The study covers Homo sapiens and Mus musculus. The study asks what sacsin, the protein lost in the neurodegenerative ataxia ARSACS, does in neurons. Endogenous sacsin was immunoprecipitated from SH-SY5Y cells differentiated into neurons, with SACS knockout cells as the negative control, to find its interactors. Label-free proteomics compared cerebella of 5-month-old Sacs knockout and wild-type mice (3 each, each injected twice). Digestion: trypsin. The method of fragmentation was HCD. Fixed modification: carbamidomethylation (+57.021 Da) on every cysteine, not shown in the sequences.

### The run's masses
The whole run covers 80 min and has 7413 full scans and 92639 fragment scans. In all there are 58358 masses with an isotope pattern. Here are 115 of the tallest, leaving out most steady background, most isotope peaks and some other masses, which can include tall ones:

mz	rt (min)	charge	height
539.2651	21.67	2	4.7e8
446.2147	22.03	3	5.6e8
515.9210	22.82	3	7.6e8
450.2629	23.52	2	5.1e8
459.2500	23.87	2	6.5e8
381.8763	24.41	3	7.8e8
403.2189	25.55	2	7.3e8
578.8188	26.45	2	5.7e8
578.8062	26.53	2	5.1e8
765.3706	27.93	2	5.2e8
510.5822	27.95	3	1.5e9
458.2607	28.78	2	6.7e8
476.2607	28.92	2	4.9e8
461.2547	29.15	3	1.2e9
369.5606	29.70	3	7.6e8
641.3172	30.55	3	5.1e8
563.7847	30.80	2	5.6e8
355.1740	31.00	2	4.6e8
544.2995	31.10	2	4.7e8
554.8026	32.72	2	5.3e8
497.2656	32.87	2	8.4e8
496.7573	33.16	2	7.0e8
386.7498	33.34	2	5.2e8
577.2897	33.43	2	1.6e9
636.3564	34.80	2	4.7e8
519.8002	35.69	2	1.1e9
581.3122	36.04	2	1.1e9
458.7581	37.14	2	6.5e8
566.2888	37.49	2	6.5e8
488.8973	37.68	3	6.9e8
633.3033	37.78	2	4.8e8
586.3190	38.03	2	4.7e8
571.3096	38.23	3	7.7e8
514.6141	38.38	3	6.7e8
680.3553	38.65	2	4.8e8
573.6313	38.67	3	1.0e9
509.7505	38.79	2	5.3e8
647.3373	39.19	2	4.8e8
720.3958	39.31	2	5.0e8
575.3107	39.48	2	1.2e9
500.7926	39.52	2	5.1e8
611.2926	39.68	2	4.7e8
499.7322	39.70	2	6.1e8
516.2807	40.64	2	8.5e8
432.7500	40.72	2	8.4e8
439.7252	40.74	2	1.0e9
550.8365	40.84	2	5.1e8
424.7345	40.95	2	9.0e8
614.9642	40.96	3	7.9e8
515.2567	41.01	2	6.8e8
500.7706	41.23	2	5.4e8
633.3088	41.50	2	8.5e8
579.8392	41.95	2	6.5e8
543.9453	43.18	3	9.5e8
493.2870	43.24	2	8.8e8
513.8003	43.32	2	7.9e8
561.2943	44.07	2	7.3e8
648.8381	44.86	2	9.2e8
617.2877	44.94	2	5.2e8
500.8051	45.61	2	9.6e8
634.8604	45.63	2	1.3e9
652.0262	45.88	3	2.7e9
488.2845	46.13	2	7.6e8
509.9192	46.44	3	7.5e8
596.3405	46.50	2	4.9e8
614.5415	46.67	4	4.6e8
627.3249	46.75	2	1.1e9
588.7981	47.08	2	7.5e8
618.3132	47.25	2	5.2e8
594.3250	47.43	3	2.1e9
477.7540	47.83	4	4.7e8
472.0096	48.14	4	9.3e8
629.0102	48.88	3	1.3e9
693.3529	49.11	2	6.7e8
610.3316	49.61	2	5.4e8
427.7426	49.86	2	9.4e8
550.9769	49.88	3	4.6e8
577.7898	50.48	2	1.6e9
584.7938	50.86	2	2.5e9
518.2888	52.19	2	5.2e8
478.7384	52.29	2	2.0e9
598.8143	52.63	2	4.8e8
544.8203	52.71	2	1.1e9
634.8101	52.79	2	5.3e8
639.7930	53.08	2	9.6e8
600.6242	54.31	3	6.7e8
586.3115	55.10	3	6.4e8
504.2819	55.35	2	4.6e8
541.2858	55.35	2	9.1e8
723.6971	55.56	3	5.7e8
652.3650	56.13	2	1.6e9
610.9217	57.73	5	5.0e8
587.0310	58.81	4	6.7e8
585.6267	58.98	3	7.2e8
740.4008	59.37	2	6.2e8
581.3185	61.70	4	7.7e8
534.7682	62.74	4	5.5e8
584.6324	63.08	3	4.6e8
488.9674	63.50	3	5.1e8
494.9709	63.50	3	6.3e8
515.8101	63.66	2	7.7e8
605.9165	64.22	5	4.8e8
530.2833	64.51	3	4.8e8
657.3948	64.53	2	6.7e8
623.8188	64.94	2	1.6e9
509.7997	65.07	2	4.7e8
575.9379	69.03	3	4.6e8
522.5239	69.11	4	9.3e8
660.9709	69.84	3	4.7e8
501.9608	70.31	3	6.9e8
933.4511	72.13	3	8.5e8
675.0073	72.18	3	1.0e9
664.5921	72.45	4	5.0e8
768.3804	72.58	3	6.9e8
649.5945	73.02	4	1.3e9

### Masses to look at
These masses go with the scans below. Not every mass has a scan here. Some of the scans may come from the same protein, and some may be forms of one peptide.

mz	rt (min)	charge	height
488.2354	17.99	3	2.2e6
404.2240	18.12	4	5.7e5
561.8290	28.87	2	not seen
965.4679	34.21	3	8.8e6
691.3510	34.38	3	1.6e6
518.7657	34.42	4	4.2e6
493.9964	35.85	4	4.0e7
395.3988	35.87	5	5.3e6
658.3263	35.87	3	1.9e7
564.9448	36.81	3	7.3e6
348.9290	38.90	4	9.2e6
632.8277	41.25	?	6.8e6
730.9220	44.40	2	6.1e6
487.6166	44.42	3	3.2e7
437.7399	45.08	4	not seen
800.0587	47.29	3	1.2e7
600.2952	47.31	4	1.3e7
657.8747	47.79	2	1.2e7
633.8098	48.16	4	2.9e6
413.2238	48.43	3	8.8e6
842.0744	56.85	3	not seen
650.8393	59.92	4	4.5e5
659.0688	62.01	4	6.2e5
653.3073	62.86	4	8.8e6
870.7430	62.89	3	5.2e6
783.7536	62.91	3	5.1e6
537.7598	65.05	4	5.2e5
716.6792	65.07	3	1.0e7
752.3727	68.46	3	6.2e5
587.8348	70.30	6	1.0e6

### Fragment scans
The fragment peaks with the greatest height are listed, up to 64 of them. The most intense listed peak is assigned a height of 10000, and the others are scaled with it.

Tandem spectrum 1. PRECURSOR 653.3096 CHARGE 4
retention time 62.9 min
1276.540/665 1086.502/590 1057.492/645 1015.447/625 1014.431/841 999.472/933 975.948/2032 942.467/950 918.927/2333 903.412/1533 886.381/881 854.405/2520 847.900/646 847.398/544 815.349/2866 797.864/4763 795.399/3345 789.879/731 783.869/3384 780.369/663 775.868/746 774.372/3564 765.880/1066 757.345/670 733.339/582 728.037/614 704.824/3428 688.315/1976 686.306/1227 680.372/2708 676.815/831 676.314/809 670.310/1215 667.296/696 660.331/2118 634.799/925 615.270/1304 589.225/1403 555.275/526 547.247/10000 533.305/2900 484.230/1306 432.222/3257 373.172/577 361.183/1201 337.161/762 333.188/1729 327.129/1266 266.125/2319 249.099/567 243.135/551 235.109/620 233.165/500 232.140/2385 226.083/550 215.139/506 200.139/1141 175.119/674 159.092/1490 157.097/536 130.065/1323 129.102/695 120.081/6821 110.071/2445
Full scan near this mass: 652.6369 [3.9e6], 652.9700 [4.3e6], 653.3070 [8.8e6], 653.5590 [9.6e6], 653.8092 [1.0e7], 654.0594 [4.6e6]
Interpreted peaks: 175.119 = y1, 232.140 = y2, 361.183 = y3, 432.222 = y4, 547.247 = y5, 660.331 = y6, 774.372 = y7, 903.412 = y8, 266.125 = b2, 337.161 = b3, 484.230 = b4, 615.270 = b5, 686.306 = b6, 815.349 = b7, 999.472 = b9, 1086.502 = b10, 676.314 = b12^2, 704.824 = b13^2, 797.864 = b14^2, 854.405 = b15^2, 918.927 = b16^2, 975.948 = b17^2, 757.345 = y7-NH3, 886.381 = y8-NH3, 249.099 = b2-NH3, 215.139 = EL-CO internal, 243.135 = EL internal, 110.071 = Imm-H, 120.081 = Imm-F, 159.092 = Imm-W, 676.815 = b12^2+i
Suggested sequence: HQAFMAELASHQGWLENIDAEGR
Posterior probability: 0.99
Protein: Spectrin beta chain, erythrocytic (Sptb, P15508)
Apparently also in the isolation window: VGDTSLDPNDFDFTVTGR, 3+, precursor 652.64. Ions: 157.097 = b2, 333.188 = y3, 373.172 = b4, 533.305 = y5, 680.372 = y6, 688.315 = b7, 795.399 = y7, 942.467 = y8, 1014.431 = b10, 1057.492 = y9, 1276.540 = b12

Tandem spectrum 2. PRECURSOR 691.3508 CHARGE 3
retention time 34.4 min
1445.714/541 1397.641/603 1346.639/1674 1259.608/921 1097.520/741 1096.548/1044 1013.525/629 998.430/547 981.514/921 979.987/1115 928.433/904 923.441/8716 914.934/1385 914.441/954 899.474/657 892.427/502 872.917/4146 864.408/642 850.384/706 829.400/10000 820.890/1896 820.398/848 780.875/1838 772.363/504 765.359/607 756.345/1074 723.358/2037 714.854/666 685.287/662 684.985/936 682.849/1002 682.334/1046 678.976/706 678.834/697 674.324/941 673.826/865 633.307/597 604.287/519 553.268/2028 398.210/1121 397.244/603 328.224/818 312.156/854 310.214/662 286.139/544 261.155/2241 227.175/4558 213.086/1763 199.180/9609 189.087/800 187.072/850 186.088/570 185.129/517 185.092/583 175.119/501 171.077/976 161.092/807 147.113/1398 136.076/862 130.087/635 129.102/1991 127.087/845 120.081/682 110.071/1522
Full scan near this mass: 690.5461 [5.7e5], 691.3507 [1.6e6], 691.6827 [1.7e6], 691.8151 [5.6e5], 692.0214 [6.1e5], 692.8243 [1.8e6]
Interpreted peaks: 147.113 = y1, 261.155 = y2, 398.210 = y3, 981.514 = y8, 1096.548 = y9, 1259.608 = y10, 1346.639 = y11, 673.826 = y11^2, 1445.714 = y12, 723.358 = y12^2, 780.875 = y13^2, 829.400 = y14^2, 872.917 = y15^2, 923.441 = y16^2, 979.987 = y17^2, 227.175 = b2, 328.224 = b3, 129.102 = y1-H2O, 130.087 = y1-NH3, 714.854 = y12-NH3^2, 820.398 = y14-H2O^2, 820.890 = y14-NH3^2, 864.408 = y15-NH3^2, 914.441 = y16-H2O^2, 914.934 = y16-NH3^2, 310.214 = b3-H2O, 397.244 = b4-H2O, 772.363 = b14-H2O^2, 199.180 = a2, 161.092 = TS-CO internal, 171.077 = TS-H2O internal, 185.092 = SP internal, 189.087 = TS internal, 213.086 = PD internal, 286.139 = TSP internal, 312.156 = PDV internal, 110.071 = Imm-H, 136.076 = Imm-Y, 674.324 = y11^2+i
Suggested sequence: LLTSPDVSYDEARNLHNK
Posterior probability: 0.99
Protein: Spectrin beta chain, erythrocytic (Sptb, P15508)

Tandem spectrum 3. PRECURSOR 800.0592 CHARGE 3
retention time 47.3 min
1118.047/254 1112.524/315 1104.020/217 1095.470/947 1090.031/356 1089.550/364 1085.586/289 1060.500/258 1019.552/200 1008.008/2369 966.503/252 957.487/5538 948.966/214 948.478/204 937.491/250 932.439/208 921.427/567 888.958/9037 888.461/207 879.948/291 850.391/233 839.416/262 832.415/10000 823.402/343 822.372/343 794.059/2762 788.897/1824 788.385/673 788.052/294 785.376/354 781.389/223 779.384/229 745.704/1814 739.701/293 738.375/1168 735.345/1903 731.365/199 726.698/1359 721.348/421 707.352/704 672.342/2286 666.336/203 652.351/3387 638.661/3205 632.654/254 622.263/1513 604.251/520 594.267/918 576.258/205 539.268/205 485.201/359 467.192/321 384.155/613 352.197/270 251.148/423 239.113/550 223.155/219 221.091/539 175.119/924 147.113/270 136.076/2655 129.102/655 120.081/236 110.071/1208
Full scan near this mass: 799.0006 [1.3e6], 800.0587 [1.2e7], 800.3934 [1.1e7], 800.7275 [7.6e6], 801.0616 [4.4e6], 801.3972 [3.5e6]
Interpreted peaks: 175.119 = y1, 721.348 = y7, 850.391 = y8, 921.427 = y9, 539.268 = y10^2, 652.351 = y12^2, 738.375 = y14^2, 788.897 = y15^2, 832.415 = y16^2, 957.487 = y18^2, 1008.008 = y19^2, 672.342 = y19^3, 1089.550 = y20^2, 726.698 = y20^3, 1118.047 = y21^2, 745.704 = y21^3, 221.091 = b2, 384.155 = b3, 485.201 = b4, 622.263 = b5, 735.345 = b6, 822.372 = b7, 1095.470 = b10, 839.416 = b15^2, 888.958 = b16^2, 1112.524 = b21^2, 1060.500 = y10-NH3, 823.402 = y16-H2O^2, 948.478 = y18-H2O^2, 948.966 = y18-NH3^2, 467.192 = b4-H2O, 604.251 = b5-H2O, 879.948 = b16-H2O^2, 1104.020 = b21-NH3^2, 594.267 = a5, 707.352 = a6, 794.059 = precursor-H2O^3, 223.155 = HL-CO internal, 239.113 = TH internal, 251.148 = HL internal, 352.197 = THL internal, 110.071 = Imm-H, 136.076 = Imm-Y
Suggested sequence: YGYTHLSTGDLLRAEVSSGSER
Posterior probability: 0.99
Protein: Adenylate kinase isoenzyme 1 (Ak1, Q9R0Y5)

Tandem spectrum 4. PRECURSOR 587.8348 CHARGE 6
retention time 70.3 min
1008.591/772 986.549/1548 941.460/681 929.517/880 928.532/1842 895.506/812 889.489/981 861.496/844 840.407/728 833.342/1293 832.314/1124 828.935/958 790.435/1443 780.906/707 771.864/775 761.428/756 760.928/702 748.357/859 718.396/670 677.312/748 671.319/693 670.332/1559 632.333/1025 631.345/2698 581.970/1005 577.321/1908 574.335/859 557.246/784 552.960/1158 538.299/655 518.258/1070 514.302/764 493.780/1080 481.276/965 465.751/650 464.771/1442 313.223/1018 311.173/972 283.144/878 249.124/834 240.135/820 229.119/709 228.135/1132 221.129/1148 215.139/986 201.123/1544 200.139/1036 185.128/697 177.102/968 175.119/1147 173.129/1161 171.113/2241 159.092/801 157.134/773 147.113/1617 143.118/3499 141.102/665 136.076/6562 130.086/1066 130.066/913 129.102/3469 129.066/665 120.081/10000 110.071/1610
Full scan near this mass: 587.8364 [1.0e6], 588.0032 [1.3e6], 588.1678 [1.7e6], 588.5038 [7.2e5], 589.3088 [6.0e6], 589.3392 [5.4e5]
Interpreted peaks: 147.113 = y1, 577.321 = y5, 790.435 = y7, 889.489 = y8, 986.549 = y9, 493.780 = y9^2, 171.113 = b2, 228.135 = b3, 129.102 = y1-H2O, 130.086 = y1-NH3, 481.276 = b6-H2O, 143.118 = a2, 200.139 = a3, 311.173 = PVN internal, 120.081 = Imm-F
Suggested sequence: IGGIGTVPVGRVETGVLKPGMVVTFAPVNVTTEVK
Posterior probability: 0.60
Protein: Elongation factor 1-alpha 1 (Eef1a1, P10126) (or a close relative), if the peptide is right

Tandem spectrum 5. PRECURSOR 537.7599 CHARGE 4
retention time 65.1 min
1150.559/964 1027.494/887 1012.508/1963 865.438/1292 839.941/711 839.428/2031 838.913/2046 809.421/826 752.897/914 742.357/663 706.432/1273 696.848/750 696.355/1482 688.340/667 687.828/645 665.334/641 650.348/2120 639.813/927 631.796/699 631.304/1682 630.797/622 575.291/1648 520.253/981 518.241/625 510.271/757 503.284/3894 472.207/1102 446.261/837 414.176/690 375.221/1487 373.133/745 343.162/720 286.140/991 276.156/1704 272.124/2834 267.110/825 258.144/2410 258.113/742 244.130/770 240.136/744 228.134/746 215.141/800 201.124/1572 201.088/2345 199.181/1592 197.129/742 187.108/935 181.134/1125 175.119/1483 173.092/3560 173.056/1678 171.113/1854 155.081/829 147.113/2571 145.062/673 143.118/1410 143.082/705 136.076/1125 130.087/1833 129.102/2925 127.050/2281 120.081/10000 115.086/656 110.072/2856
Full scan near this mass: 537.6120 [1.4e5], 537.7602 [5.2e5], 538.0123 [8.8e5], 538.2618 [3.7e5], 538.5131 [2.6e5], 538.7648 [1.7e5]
Interpreted peaks: 147.113 = y1, 276.156 = y2, 375.221 = y3, 446.261 = y4, 503.284 = y5, 650.348 = y6, 865.438 = y8, 1012.508 = y9, 575.291 = y10^2, 639.813 = y11^2, 696.355 = y12^2, 752.897 = y13^2, 838.913 = y15^2, 173.056 = b2, 272.124 = b3, 343.162 = b4, 472.207 = b5, 129.102 = y1-H2O, 130.087 = y1-NH3, 258.144 = y2-H2O, 630.797 = y11-H2O^2, 631.304 = y11-NH3^2, 687.828 = y12-NH3^2, 145.062 = a2, 244.130 = a3, 143.118 = VA-CO internal, 171.113 = VA internal, 173.092 = AE-CO internal, 201.088 = AE internal, 228.134 = GAV internal, 267.110 = EH internal, 286.140 = DVA internal, 373.133 = AEGD internal, 414.176 = EHF internal, 110.072 = Imm-H, 120.081 = Imm-F
Suggested sequence: GDVAEGDLIEHFSQFGAVEK
Posterior probability: 0.99
Protein: Heterogeneous nuclear ribonucleoprotein A0 (Hnrnpa0, Q9CX86)

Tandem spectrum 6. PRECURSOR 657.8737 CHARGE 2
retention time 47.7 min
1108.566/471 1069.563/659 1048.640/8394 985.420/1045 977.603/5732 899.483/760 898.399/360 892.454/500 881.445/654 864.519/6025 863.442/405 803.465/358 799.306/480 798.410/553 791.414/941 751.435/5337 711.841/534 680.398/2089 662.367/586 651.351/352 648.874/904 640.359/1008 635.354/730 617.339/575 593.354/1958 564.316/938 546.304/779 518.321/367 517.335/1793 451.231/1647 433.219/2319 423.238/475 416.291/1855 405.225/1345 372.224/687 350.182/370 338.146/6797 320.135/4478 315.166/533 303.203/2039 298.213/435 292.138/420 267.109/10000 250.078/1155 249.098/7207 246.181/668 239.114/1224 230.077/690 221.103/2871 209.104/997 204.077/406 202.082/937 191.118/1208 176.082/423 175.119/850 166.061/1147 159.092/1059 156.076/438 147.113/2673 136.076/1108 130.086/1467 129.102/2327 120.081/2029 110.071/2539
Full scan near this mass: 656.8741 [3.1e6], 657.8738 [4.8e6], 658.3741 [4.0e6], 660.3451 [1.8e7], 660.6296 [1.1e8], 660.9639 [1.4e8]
Interpreted peaks: 147.113 = y1, 246.181 = y2, 303.203 = y3, 416.291 = y4, 517.335 = y5, 680.398 = y6, 751.435 = y7, 864.519 = y8, 977.603 = y9, 1048.640 = y10, 593.354 = y11^2, 267.109 = b2, 338.146 = b3, 451.231 = b4, 564.316 = b5, 635.354 = b6, 798.410 = b7, 1069.563 = b10, 129.102 = y1-H2O, 130.086 = y1-NH3, 249.098 = b2-H2O, 320.135 = b3-H2O, 433.219 = b4-H2O, 546.304 = b5-H2O, 617.339 = b6-H2O, 881.445 = b8-H2O, 239.114 = a2, 423.238 = a4, 648.874 = precursor-H2O^2, 209.104 = HA internal, 298.213 = ALL internal, 110.071 = Imm-H, 136.076 = Imm-Y
Suggested sequence: EHALLAYTLGVK
Posterior probability: 0.99
Protein: Elongation factor 1-alpha 1 (Eef1a1, P10126) (or a close relative)

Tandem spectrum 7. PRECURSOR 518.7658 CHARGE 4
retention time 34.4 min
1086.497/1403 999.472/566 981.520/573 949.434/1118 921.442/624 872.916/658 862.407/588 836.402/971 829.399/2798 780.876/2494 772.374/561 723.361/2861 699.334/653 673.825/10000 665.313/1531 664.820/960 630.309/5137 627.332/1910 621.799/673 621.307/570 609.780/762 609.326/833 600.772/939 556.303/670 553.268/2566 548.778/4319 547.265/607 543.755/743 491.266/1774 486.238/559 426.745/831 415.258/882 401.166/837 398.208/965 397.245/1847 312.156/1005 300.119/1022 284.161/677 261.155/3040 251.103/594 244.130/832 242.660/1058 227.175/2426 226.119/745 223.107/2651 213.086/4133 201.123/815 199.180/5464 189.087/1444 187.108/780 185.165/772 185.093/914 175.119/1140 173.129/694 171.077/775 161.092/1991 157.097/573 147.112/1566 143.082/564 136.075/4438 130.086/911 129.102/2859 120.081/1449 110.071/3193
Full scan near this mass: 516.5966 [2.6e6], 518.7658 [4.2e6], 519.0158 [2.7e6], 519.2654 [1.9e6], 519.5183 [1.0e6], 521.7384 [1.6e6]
Same neutral mass as scan 2, at another charge and at about the same time. Shared peaks include that scan's y1, y2, y8, y11^2, y12^2, y13^2, y14^2 and y15^2.
Interpreted peaks: 147.112 = y1, 261.155 = y2, 426.745 = y7^2, 981.520 = y8, 491.266 = y8^2, 548.778 = y9^2, 630.309 = y10^2, 673.825 = y11^2, 723.361 = y12^2, 780.876 = y13^2, 829.399 = y14^2, 553.268 = y14^3, 872.916 = y15^2, 227.175 = b2, 415.258 = b4, 627.332 = b6, 129.102 = y1-H2O, 130.086 = y1-NH3, 244.130 = y2-NH3, 621.307 = y10-H2O^2, 621.799 = y10-NH3^2, 664.820 = y11-H2O^2, 665.313 = y11-NH3^2, 397.245 = b4-H2O, 609.326 = b6-H2O, 772.374 = b14-H2O^2, 199.180 = a2, 157.097 = SP-CO internal, 161.092 = TS-CO internal, 171.077 = TS-H2O internal, 185.093 = SP internal, 187.108 = VS internal, 189.087 = TS internal, 213.086 = PD internal, 223.107 = SY-CO internal, 251.103 = SY internal, 300.119 = SPD internal, 312.156 = PDV internal, 401.166 = TSPD internal, 110.071 = Imm-H, 136.075 = Imm-Y
Suggested sequence: LLTSPDVSYDEARNLHNK
Posterior probability: 0.99
Protein: Spectrin beta chain, erythrocytic (Sptb, P15508)

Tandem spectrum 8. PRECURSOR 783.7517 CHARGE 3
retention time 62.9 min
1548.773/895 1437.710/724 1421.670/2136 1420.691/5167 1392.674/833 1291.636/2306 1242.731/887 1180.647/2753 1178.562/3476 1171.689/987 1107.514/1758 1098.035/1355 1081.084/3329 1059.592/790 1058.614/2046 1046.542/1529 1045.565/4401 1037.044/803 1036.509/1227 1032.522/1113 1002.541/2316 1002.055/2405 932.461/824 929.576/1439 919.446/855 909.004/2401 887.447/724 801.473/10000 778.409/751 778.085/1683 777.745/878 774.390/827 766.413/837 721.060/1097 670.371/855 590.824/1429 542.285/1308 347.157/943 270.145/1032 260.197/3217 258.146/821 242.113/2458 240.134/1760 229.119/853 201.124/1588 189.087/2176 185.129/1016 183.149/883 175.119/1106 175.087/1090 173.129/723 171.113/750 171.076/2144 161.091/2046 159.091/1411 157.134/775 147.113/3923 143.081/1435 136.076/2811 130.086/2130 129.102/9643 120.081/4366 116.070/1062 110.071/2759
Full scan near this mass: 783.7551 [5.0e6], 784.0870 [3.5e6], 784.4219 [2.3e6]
Interpreted peaks: 147.113 = y1, 260.197 = y2, 801.473 = y7, 929.576 = y8, 1058.614 = y9, 1171.689 = y10, 1242.731 = y11, 909.004 = y16^2, 1002.055 = y17^2, 1045.565 = y18^2, 1081.084 = y19^2, 721.060 = y19^3, 189.087 = b2, 347.157 = b4, 1107.514 = b10, 1178.562 = b11, 1291.636 = b12, 1420.691 = b13, 1548.773 = b14, 129.102 = y1-H2O, 130.086 = y1-NH3, 1037.044 = y18-NH3^2, 171.076 = b2-H2O, 242.113 = b3-H2O, 1036.509 = b19-H2O^2, 161.091 = a2, 777.745 = precursor-H2O^3, 778.085 = precursor-NH3^3, 143.081 = AA internal, 157.134 = AL-CO internal, 185.129 = AL internal, 240.134 = EK-H2O internal, 258.146 = EK internal, 542.285 = PTTLE internal, 120.081 = Imm-F, 159.091 = Imm-W
Suggested sequence: STASWAERFAALEKPTTLELK
Posterior probability: 0.99
Protein: Spectrin beta chain, erythrocytic (Sptb, P15508)

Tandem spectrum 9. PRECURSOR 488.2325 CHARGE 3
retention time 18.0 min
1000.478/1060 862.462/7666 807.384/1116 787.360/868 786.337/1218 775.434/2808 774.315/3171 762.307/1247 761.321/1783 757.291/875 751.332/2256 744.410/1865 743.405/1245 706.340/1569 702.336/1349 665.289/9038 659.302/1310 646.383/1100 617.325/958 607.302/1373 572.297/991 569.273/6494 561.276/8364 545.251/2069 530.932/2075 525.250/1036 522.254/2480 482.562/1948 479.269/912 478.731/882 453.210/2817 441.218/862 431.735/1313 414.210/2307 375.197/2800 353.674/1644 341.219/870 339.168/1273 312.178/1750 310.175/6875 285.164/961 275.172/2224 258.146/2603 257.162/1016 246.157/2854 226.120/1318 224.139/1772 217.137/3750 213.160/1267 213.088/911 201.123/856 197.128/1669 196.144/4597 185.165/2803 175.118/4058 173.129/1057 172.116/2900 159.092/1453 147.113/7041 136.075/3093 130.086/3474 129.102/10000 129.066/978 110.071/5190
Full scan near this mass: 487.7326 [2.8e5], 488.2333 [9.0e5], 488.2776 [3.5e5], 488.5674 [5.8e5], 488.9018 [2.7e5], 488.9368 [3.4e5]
Interpreted peaks: 175.118 = y1, 246.157 = y2, 375.197 = y3, 561.276 = y4, 525.250 = y8^2, 285.164 = b2, 414.210 = b3, 545.251 = b4, 659.302 = b5, 774.315 = b6, 787.360 = y6-NH3, 757.291 = b6-NH3, 482.562 = precursor-NH3^3, 159.092 = Imm-W
Suggested sequence: RQEMNDKWEAR
Posterior probability: 0.99
Protein: Spectrin beta chain, erythrocytic (Sptb, P15508)

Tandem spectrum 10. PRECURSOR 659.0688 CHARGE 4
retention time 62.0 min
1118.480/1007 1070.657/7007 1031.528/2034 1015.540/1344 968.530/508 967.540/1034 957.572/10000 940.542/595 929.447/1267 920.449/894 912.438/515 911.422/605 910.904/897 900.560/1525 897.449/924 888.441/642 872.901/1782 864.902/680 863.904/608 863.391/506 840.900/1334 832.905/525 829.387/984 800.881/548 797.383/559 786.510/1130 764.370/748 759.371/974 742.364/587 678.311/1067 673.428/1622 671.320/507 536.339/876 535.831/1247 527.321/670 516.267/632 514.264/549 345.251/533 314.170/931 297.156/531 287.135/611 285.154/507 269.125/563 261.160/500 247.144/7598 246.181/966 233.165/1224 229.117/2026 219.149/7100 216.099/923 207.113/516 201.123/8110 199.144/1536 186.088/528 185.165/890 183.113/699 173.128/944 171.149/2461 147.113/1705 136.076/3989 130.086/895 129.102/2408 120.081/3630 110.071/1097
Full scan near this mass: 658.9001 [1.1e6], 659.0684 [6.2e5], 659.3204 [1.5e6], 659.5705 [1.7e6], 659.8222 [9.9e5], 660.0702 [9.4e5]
Interpreted peaks: 147.113 = y1, 764.370 = y6, 1031.528 = y9, 516.267 = y9^2, 864.902 = y16^2, 229.117 = b2, 129.102 = y1-H2O, 130.086 = y1-NH3, 832.905 = y16-CH4SO^2, 912.438 = y17-H2O^2, 201.123 = a2, 216.099 = GGT internal, 136.076 = Imm-Y
Suggested sequence: DLYANNVLSGGTTMYPGIADRM(+15.99)QK at M+2
Posterior probability: 0.35
Also possible: DLYANNVLSGGTTMYP(+15.99)GIADRMQK at M+2 0.20
These differ only in where the modification sits.
Protein: Actin, alpha cardiac muscle 1 (Actc1, P68033) (or a close relative), if the peptide is right

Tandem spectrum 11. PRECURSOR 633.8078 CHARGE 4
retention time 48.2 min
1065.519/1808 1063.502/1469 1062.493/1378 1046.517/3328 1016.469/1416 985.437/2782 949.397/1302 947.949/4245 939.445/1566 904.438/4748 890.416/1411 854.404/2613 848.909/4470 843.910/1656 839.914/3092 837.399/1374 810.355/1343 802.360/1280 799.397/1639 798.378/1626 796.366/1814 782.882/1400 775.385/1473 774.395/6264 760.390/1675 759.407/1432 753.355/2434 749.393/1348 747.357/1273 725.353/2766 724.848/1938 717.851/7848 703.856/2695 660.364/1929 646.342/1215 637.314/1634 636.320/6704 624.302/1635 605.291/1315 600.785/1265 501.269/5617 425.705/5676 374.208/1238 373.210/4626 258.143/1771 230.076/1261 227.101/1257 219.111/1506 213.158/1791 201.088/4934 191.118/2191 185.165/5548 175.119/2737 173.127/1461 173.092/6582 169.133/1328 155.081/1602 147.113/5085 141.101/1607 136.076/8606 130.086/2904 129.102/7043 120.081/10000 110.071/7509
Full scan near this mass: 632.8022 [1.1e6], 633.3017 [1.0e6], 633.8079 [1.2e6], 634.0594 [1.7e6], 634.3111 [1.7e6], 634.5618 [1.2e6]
Interpreted peaks: 147.113 = y1, 501.269 = y4, 725.353 = y6, 854.404 = y7, 985.437 = y8, 636.320 = b11^2, 717.851 = b12^2, 774.395 = b13^2, 839.914 = b14^2, 904.438 = b15^2, 947.949 = b16^2, 1016.469 = b17^2, 753.355 = b19^3, 129.102 = y1-H2O, 130.086 = y1-NH3, 258.143 = y2-NH3, 939.445 = b16-NH3^2, 227.101 = PE internal, 110.071 = Imm-H, 136.076 = Imm-Y
Suggested sequence: DRVSALERESQYLMESHPEQK
Posterior probability: 0.90
Protein: Spectrin beta chain, erythrocytic (Sptb, P15508)

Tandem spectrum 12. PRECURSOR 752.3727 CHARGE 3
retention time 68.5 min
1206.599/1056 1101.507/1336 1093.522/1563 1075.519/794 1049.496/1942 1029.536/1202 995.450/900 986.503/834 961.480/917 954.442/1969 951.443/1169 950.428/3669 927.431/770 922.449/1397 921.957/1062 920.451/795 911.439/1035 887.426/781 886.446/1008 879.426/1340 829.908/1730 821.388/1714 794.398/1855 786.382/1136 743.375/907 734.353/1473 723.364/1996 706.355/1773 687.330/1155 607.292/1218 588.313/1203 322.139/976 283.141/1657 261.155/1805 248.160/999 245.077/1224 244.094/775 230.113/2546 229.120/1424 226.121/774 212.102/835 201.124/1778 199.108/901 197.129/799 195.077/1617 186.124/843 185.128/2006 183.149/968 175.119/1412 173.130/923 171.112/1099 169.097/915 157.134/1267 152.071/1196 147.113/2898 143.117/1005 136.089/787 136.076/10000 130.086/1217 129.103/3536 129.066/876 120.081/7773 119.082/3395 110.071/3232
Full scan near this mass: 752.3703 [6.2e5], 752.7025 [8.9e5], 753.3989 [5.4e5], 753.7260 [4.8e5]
Interpreted peaks: 147.113 = y1, 248.160 = y2, 879.426 = y7, 1093.522 = y9, 1206.599 = y10, 607.292 = b5, 706.355 = b6, 821.388 = b7, 950.428 = b8, 1049.496 = b9, 129.103 = y1-H2O, 130.086 = y1-NH3, 1075.519 = y9-H2O, 110.071 = Imm-H
Suggested sequence: HVQNQVDEVIDVM(+15.99)QENITK
Posterior probability: 0.99
Protein: Vesicle-associated membrane protein 4 (Vamp4, O70480)

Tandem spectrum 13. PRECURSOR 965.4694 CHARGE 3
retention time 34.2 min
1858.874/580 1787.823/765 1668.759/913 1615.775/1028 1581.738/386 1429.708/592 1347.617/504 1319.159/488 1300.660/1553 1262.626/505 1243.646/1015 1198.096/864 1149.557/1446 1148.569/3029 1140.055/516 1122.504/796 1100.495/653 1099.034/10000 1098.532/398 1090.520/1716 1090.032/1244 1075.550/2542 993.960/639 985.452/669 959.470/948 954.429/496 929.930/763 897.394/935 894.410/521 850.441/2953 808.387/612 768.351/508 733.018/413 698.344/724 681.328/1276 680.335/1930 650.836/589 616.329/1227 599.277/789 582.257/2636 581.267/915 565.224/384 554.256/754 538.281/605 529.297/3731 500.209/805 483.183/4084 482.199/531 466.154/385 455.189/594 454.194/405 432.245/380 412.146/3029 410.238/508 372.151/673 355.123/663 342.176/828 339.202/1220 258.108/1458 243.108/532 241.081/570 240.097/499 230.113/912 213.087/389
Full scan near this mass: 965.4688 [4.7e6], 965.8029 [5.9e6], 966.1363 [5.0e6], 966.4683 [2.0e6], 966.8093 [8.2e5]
Interpreted peaks: 432.245 = y4, 529.297 = y5, 616.329 = y6, 850.441 = y8, 1075.550 = y10, 538.281 = y10^2, 1243.646 = y12, 1300.660 = y13, 650.836 = y13^2, 1429.708 = y14, 1615.775 = y16, 808.387 = y16^2, 1787.823 = y18, 894.410 = y18^2, 1858.874 = y19, 929.930 = y19^2, 993.960 = y20^2, 1099.034 = y22^2, 1148.569 = y23^2, 1198.096 = y24^2, 1319.159 = y27^2, 258.108 = b2, 372.151 = b3, 500.209 = b5, 599.277 = b6, 698.344 = b7, 985.452 = y20-NH3^2, 1090.032 = y22-H2O^2, 1090.520 = y22-NH3^2, 240.097 = b2-H2O, 241.081 = b2-NH3, 355.123 = b3-NH3, 412.146 = b4-NH3, 482.199 = b5-H2O, 483.183 = b5-NH3, 581.267 = b6-H2O, 582.257 = b6-NH3, 680.335 = b7-H2O, 681.328 = b7-NH3, 230.113 = a2, 959.470 = precursor-H2O^3, 243.108 = NGA internal, 339.202 = PLQ internal, 342.176 = NGAV internal, 410.238 = PLQA internal
Suggested sequence: QENGAVVPLQAGDGEEGPAPQPHSPPSTK
Posterior probability: 0.99
Protein: Proline-rich transmembrane protein 2 (Prrt2, E9PUL5)

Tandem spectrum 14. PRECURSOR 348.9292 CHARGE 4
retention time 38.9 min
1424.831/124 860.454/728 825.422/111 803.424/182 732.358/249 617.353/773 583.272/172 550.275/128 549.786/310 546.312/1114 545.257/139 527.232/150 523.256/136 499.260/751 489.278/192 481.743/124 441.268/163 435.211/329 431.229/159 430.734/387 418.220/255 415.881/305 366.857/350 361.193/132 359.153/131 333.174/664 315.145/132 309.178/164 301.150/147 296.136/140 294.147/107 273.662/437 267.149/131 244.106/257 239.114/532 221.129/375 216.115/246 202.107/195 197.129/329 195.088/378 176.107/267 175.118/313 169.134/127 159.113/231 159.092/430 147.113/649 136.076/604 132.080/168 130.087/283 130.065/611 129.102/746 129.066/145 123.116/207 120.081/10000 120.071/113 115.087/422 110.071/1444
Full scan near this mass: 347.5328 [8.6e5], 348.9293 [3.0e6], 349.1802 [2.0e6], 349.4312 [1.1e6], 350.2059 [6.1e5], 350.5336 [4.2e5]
Interpreted peaks: 147.113 = y1, 546.312 = y4, 273.662 = y4^2, 617.353 = y5, 309.178 = y5^2, 803.424 = y6, 860.454 = y7, 430.734 = y7^2, 499.260 = y8^2, 333.174 = y8^3, 549.786 = y9^2, 366.857 = y9^3, 415.881 = y10^3, 129.102 = y1-H2O, 130.087 = y1-NH3, 267.149 = a2, 129.066 = AG internal, 195.088 = HG internal, 216.115 = GW-CO internal, 239.114 = TH internal, 244.106 = GW internal, 296.136 = THG internal, 315.145 = GWA internal, 110.071 = Imm-H, 120.081 = Imm-F, 159.092 = Imm-W
Suggested sequence: FFTHGWAGWRK
Posterior probability: 0.99
Protein: A-kinase anchor protein 12 (Akap12, Q9WTQ5)

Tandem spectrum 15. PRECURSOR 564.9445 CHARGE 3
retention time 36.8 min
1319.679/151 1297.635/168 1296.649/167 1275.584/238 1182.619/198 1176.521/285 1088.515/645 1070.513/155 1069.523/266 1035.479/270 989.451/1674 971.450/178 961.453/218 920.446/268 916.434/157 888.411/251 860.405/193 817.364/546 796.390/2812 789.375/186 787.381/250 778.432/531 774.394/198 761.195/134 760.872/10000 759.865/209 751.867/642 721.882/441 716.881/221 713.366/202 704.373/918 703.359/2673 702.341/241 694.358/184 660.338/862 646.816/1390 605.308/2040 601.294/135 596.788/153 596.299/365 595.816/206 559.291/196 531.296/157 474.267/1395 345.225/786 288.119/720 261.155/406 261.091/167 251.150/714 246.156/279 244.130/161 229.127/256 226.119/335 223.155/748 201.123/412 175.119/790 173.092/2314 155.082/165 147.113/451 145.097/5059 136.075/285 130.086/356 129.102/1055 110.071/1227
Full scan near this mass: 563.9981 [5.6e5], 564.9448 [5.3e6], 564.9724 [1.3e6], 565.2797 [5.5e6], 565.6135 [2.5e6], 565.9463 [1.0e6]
Interpreted peaks: 175.119 = y1, 246.156 = y2, 345.225 = y3, 474.267 = y4, 605.308 = y5, 704.373 = y6, 920.446 = y8, 1035.479 = y9, 596.299 = y10^2, 646.816 = y11^2, 703.359 = y12^2, 760.872 = y13^2, 796.390 = y14^2, 173.092 = b2, 288.119 = b3, 860.405 = b8, 989.451 = b9, 1088.515 = b10, 759.865 = b14^2, 229.127 = y2-NH3, 694.358 = y12-H2O^2, 751.867 = y13-H2O^2, 787.381 = y14-H2O^2, 155.082 = b2-H2O, 971.450 = b9-H2O, 1070.513 = b10-H2O, 145.097 = a2, 961.453 = a9, 261.091 = ME internal
Suggested sequence: TADLTRDSEVMEVAR
Posterior probability: 0.99
Protein: A-kinase anchor protein 12 (Akap12, Q9WTQ5)

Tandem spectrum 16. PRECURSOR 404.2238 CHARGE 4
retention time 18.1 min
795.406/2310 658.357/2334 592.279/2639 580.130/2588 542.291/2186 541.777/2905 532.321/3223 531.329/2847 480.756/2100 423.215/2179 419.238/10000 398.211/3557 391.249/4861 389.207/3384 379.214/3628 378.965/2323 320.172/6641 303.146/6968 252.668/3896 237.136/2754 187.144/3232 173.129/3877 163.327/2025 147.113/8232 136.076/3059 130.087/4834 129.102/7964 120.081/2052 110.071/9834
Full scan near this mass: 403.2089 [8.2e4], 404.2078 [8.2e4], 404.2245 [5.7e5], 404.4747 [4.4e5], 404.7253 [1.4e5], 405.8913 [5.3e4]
Interpreted peaks: 147.113 = y1, 658.357 = y6, 795.406 = y7, 398.211 = y7^2, 541.777 = y10^2, 320.172 = b2, 419.238 = b3, 532.321 = b4, 129.102 = y1-H2O, 130.087 = y1-NH3, 389.207 = y7-H2O^2, 303.146 = b2-NH3, 391.249 = a3, 237.136 = VH internal, 110.071 = Imm-H, 136.076 = Imm-Y
Suggested sequence: YRVLSTVHTHSSVK
Posterior probability: 0.90
Protein: Aminoacyl tRNA synthase complex-interacting multifunctional protein 2 (Aimp2, Q8R010)

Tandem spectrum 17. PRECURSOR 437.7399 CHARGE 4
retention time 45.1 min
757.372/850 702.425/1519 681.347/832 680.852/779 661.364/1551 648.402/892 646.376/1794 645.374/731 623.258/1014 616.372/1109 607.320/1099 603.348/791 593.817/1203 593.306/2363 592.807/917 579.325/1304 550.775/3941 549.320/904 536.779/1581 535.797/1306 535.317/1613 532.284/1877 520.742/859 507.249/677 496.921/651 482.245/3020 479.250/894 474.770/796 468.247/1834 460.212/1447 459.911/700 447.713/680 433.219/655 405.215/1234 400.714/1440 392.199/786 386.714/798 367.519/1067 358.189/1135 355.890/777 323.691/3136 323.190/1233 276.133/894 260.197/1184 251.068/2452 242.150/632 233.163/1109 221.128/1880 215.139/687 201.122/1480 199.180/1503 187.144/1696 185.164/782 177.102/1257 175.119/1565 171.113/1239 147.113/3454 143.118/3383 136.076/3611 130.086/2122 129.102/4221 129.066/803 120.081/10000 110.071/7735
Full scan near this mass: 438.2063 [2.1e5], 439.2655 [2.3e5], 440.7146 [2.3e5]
Interpreted peaks: 147.113 = y1, 260.197 = y2, 535.317 = y4, 648.402 = y5, 474.770 = y7^2, 479.250 = y11^3, 400.714 = b6^2, 482.245 = b7^2, 550.775 = b8^2, 367.519 = b8^3, 607.320 = b9^2, 405.215 = b9^3, 680.852 = b10^2, 496.921 = b11^3, 129.102 = y1-H2O, 130.086 = y1-NH3, 392.199 = b6-NH3^2, 242.150 = QL internal, 276.133 = FQ internal, 110.071 = Imm-H, 120.081 = Imm-F, 136.076 = Imm-Y, 681.347 = b10^2+i
Suggested sequence: RRLENMYHLFQLK
Posterior probability: 0.99
Protein: Spectrin beta chain, erythrocytic (Sptb, P15508)

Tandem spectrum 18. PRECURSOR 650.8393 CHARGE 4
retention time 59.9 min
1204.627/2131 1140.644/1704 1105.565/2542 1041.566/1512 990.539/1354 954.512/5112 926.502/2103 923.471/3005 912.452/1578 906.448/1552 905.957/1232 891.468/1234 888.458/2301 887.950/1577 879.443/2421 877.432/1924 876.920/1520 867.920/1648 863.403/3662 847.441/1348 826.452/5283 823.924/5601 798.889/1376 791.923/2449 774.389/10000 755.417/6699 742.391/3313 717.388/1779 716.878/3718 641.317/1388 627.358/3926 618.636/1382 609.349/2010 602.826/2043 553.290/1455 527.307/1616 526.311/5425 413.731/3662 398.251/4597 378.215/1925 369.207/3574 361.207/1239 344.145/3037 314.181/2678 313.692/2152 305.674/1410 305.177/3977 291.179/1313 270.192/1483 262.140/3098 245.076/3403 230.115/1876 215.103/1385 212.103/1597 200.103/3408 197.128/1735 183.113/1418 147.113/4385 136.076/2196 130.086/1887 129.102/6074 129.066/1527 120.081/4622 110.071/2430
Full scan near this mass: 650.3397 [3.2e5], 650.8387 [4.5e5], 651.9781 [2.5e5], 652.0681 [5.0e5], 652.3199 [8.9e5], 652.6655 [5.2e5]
Interpreted peaks: 147.113 = y1, 262.140 = y2, 361.207 = y3, 990.539 = y8, 1105.565 = y9, 553.290 = y9^2, 1204.627 = y10, 602.826 = y10^2, 716.878 = y12^2, 774.389 = y13^2, 823.924 = y14^2, 887.950 = y15^2, 923.471 = y16^2, 270.192 = b2, 398.251 = b3, 526.311 = b4, 627.358 = b5, 314.181 = b5^2, 755.417 = b6, 378.215 = b6^2, 826.452 = b7, 413.731 = b7^2, 954.512 = b8, 129.102 = y1-H2O, 130.086 = y1-NH3, 1041.566 = y9-CH4SO, 1140.644 = y10-CH4SO, 742.391 = y13-CH4SO^2, 791.923 = y14-CH4SO^2, 879.443 = y15-NH3^2, 891.468 = y16-CH4SO^2, 609.349 = b5-H2O, 305.177 = b5-H2O^2, 369.207 = b6-H2O^2, 200.103 = QA internal, 212.103 = QT-H2O internal, 215.103 = VD internal, 230.115 = QT internal, 245.076 = DE internal, 344.145 = VDE internal, 888.458 = y15^2+i
Suggested sequence: RLQQTQAQVDEVVDIM(+15.99)RVNVDK
Posterior probability: 0.99
Protein: Vesicle-associated membrane protein 2 (Vamp2, P63044)

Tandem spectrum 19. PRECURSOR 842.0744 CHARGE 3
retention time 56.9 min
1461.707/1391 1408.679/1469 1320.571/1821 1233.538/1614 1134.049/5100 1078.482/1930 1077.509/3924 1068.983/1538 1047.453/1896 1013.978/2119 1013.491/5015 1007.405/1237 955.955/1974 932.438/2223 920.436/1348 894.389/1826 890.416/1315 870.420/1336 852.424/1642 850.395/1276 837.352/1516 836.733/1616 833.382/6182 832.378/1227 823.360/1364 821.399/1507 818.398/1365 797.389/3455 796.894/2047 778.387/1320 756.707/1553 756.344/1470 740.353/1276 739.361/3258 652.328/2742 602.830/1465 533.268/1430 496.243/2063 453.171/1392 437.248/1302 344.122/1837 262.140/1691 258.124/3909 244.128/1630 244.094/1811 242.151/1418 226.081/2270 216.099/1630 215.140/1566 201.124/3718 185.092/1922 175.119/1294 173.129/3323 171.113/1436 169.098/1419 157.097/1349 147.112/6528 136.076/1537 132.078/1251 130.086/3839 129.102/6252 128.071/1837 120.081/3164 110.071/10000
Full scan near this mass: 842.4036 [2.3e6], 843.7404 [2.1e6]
Interpreted peaks: 175.119 = y1, 533.268 = y5, 833.382 = y8, 932.438 = y9, 1047.453 = y10, 1233.538 = y12, 1320.571 = y13, 920.436 = y17^2, 955.955 = y18^2, 1013.491 = y19^2, 1077.509 = y20^2, 1134.049 = y21^2, 818.398 = y22^3, 258.124 = b2, 602.830 = b10^2, 796.894 = b14^2, 1068.983 = y20-NH3^2, 110.071 = Imm-H, 797.389 = b14^2+i
Suggested sequence: AWLQDAHRLLSGEDVGQDEGATR
Posterior probability: 0.99
Protein: Spectrin beta chain, erythrocytic (Sptb, P15508)

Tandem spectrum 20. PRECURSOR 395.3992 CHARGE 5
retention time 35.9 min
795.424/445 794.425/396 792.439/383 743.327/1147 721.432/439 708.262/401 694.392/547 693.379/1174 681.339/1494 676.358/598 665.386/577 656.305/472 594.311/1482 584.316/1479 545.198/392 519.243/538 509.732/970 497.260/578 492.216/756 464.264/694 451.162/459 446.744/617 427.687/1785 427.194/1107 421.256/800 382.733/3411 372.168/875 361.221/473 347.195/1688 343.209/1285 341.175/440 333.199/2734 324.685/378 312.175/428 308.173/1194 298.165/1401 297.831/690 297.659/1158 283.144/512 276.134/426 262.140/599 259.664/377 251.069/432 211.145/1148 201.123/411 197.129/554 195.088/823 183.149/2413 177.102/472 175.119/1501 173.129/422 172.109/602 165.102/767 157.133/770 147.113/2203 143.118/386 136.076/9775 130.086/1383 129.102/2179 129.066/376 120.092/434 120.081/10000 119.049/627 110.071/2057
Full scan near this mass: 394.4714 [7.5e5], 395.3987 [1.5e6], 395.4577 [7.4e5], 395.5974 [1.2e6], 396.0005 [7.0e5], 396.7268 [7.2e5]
Interpreted peaks: 147.113 = y1, 262.140 = y2, 519.243 = y5, 656.305 = y6, 743.327 = y7, 372.168 = y7^2, 509.732 = y9^2, 693.379 = b6, 347.195 = b6^2, 792.439 = b7, 129.102 = y1-H2O, 130.086 = y1-NH3, 427.194 = y8-H2O^2, 427.687 = y8-NH3^2, 676.358 = b6-NH3, 665.386 = a6, 276.134 = FQ internal, 110.071 = Imm-H, 120.081 = Imm-F, 136.076 = Imm-Y
Suggested sequence: KRGFGFVYFQSHDAADK
Posterior probability: 0.99
Protein: Heterogeneous nuclear ribonucleoprotein A0 (Hnrnpa0, Q9CX86)

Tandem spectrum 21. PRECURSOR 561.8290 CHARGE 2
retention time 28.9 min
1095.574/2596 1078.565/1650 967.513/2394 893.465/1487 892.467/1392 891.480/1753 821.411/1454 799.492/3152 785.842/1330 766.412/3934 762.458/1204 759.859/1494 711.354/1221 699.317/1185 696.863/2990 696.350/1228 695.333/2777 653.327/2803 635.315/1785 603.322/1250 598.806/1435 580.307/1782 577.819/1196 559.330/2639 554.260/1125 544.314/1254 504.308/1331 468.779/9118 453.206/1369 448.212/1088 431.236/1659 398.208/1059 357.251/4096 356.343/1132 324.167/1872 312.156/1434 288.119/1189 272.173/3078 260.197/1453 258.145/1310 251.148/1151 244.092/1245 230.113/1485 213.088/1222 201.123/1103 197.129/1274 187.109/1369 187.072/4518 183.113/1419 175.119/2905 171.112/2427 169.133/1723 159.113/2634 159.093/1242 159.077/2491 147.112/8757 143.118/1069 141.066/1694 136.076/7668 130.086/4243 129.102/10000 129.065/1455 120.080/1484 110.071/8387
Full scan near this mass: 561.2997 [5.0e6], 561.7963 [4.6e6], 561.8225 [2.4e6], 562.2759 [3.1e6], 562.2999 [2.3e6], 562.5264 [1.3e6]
Interpreted peaks: 147.112 = y1, 260.197 = y2, 357.251 = y3, 799.492 = y7, 468.779 = y8^2, 187.109 = b2, 324.167 = b3, 453.206 = b4, 554.260 = b5, 653.327 = b6, 766.412 = b7, 129.102 = y1-H2O, 130.086 = y1-NH3, 635.315 = b6-H2O, 159.113 = a2, 110.071 = Imm-H
Suggested sequence: SVHETVLPIK
Posterior probability: 0.99
Protein: Methyl-CpG-binding protein 2 (Mecp2, Q9Z2D6)

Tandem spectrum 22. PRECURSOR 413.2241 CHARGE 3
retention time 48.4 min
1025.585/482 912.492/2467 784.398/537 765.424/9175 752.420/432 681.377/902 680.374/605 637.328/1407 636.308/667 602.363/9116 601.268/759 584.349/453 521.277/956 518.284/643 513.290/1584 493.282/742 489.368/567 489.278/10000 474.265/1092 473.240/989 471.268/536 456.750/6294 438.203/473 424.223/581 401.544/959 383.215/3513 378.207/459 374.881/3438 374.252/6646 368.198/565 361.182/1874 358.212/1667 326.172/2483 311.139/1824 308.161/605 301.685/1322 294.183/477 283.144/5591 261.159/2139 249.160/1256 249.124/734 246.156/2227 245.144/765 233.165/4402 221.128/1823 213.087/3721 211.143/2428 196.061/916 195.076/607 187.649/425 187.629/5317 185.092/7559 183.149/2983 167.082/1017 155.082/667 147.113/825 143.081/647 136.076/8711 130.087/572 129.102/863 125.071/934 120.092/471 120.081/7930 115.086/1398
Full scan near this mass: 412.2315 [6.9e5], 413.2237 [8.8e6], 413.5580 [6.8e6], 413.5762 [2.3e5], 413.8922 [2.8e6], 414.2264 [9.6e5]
Interpreted peaks: 147.113 = y1, 374.252 = y3, 187.629 = y3^2, 489.278 = y4, 245.144 = y4^2, 602.363 = y5, 301.685 = y5^2, 765.424 = y6, 383.215 = y6^2, 912.492 = y7, 456.750 = y7^2, 1025.585 = y8, 513.290 = y8^2, 374.881 = y9^3, 213.087 = b2, 326.172 = b3, 473.240 = b4, 636.308 = b5, 129.102 = y1-H2O, 130.087 = y1-NH3, 471.268 = y4-H2O, 584.349 = y5-H2O, 195.076 = b2-H2O, 308.161 = b3-H2O, 185.092 = a2, 183.149 = PL-CO internal, 211.143 = PL internal, 233.165 = LF-CO internal, 261.159 = LF internal, 283.144 = FY-CO internal, 311.139 = FY internal, 358.212 = PLF internal, 424.223 = LFY internal, 521.277 = PLFY internal, 120.081 = Imm-F, 136.076 = Imm-Y
Suggested sequence: DPLFYLDARK
Posterior probability: 0.99
Protein: Long-chain fatty acid transport protein 4 (Slc27a4, Q91VE0)

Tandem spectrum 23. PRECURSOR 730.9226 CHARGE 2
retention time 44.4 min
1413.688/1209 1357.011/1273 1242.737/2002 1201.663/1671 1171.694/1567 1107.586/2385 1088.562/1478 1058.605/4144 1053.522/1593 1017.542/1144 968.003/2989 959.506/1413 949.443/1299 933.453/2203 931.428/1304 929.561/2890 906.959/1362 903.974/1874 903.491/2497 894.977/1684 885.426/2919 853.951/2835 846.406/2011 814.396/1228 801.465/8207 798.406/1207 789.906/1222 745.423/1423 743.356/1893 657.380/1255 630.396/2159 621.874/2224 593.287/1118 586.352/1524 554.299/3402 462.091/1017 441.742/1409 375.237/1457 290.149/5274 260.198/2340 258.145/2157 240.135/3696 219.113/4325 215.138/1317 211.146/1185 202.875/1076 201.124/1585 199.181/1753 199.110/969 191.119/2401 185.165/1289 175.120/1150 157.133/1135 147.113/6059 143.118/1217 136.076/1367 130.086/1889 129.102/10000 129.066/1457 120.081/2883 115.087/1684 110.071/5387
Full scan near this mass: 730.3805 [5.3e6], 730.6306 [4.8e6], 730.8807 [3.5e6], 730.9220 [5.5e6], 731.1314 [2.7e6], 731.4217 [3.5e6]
Relative to scan 8, the neutral mass is about 888.40 Da lighter. Shared peaks include scan 8's y1, y2, y7, y8, y9, y10 and y11. Moved by the same mass: that scan's b10 to 219.113 (b2 here).
Interpreted peaks: 147.113 = y1, 260.198 = y2, 801.465 = y7, 929.561 = y8, 1058.605 = y9, 1171.694 = y10, 586.352 = y10^2, 1242.737 = y11, 621.874 = y11^2, 657.380 = y12^2, 219.113 = b2, 290.149 = b3, 959.506 = b9, 1201.663 = b11, 129.102 = y1-H2O, 130.086 = y1-NH3, 191.119 = a2, 120.081 = Imm-F
Suggested sequence: FAALEKPTTLELK
Posterior probability: 0.99
Protein: Spectrin beta chain, erythrocytic (Sptb, P15508)

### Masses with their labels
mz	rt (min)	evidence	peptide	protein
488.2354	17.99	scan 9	RQEMNDKWEAR	Sptb
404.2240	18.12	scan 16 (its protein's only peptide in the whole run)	YRVLSTVHTHSSVK	Aimp2 (rests on one peptide)
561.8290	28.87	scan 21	SVHETVLPIK	Mecp2
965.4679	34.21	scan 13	QENGAVVPLQAGDGEEGPAPQPHSPPSTK	Prrt2
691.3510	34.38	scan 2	LLTSPDVSYDEARNLHNK	Sptb
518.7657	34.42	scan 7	LLTSPDVSYDEARNLHNK	Sptb
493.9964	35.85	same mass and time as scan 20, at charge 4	KRGFGFVYFQSHDAADK	Hnrnpa0
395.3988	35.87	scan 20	KRGFGFVYFQSHDAADK	Hnrnpa0
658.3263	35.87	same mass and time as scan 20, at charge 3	KRGFGFVYFQSHDAADK	Hnrnpa0
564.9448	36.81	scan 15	TADLTRDSEVMEVAR	Akap12
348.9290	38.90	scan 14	FFTHGWAGWRK	Akap12
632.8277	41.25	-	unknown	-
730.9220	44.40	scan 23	FAALEKPTTLELK	Sptb
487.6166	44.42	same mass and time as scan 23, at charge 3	FAALEKPTTLELK	Sptb
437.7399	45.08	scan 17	RRLENMYHLFQLK	Sptb
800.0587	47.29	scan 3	YGYTHLSTGDLLRAEVSSGSER	Ak1
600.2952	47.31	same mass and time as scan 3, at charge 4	YGYTHLSTGDLLRAEVSSGSER	Ak1
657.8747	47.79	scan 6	EHALLAYTLGVK	Eef1a1 (or a close relative)
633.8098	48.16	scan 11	DRVSALERESQYLMESHPEQK	Sptb
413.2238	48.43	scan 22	DPLFYLDARK	Slc27a4
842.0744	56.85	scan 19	AWLQDAHRLLSGEDVGQDEGATR	Sptb
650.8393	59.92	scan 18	RLQQTQAQVDEVVDIM(+15.99)RVNVDK	Vamp2
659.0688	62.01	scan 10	DLYANNVLSGGTTMYPGIADRM(+15.99)QK at M+2 (only a guess)	Actc1 (or a close relative), if the peptide is right
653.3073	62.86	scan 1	HQAFMAELASHQGWLENIDAEGR	Sptb
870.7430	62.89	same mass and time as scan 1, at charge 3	HQAFMAELASHQGWLENIDAEGR	Sptb
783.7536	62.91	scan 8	STASWAERFAALEKPTTLELK	Sptb
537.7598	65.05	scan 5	GDVAEGDLIEHFSQFGAVEK	Hnrnpa0
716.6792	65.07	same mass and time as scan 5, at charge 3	GDVAEGDLIEHFSQFGAVEK	Hnrnpa0
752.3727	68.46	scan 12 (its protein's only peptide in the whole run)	HVQNQVDEVIDVM(+15.99)QENITK	Vamp4 (rests on one peptide)
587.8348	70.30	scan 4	IGGIGTVPVGRVETGVLKPGMVVTFAPVNVTTEVK (uncertain)	Eef1a1 (or a close relative), if the peptide is right

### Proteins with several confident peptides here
- Scans 1, 2, 7, 8, 9, 11, 17, 19 and 23: 8 peptides of Spectrin beta chain, erythrocytic (Sptb, P15508). These scans cover residues 749-771, 1001-1021, 1286-1303, 1307-1329, 1676-1688, 1982-1992 and 2048-2068 of its 2128 residues.
- Scans 5 and 20: 2 peptides of Heterogeneous nuclear ribonucleoprotein A0 (Hnrnpa0, Q9CX86). These scans cover residues 107-126 and 138-154 of its 305 residues.
- Scans 14 and 15: 2 peptides of A-kinase anchor protein 12 (Akap12, Q9WTQ5). These scans cover residues 286-296 and 1265-1279 of its 1684 residues.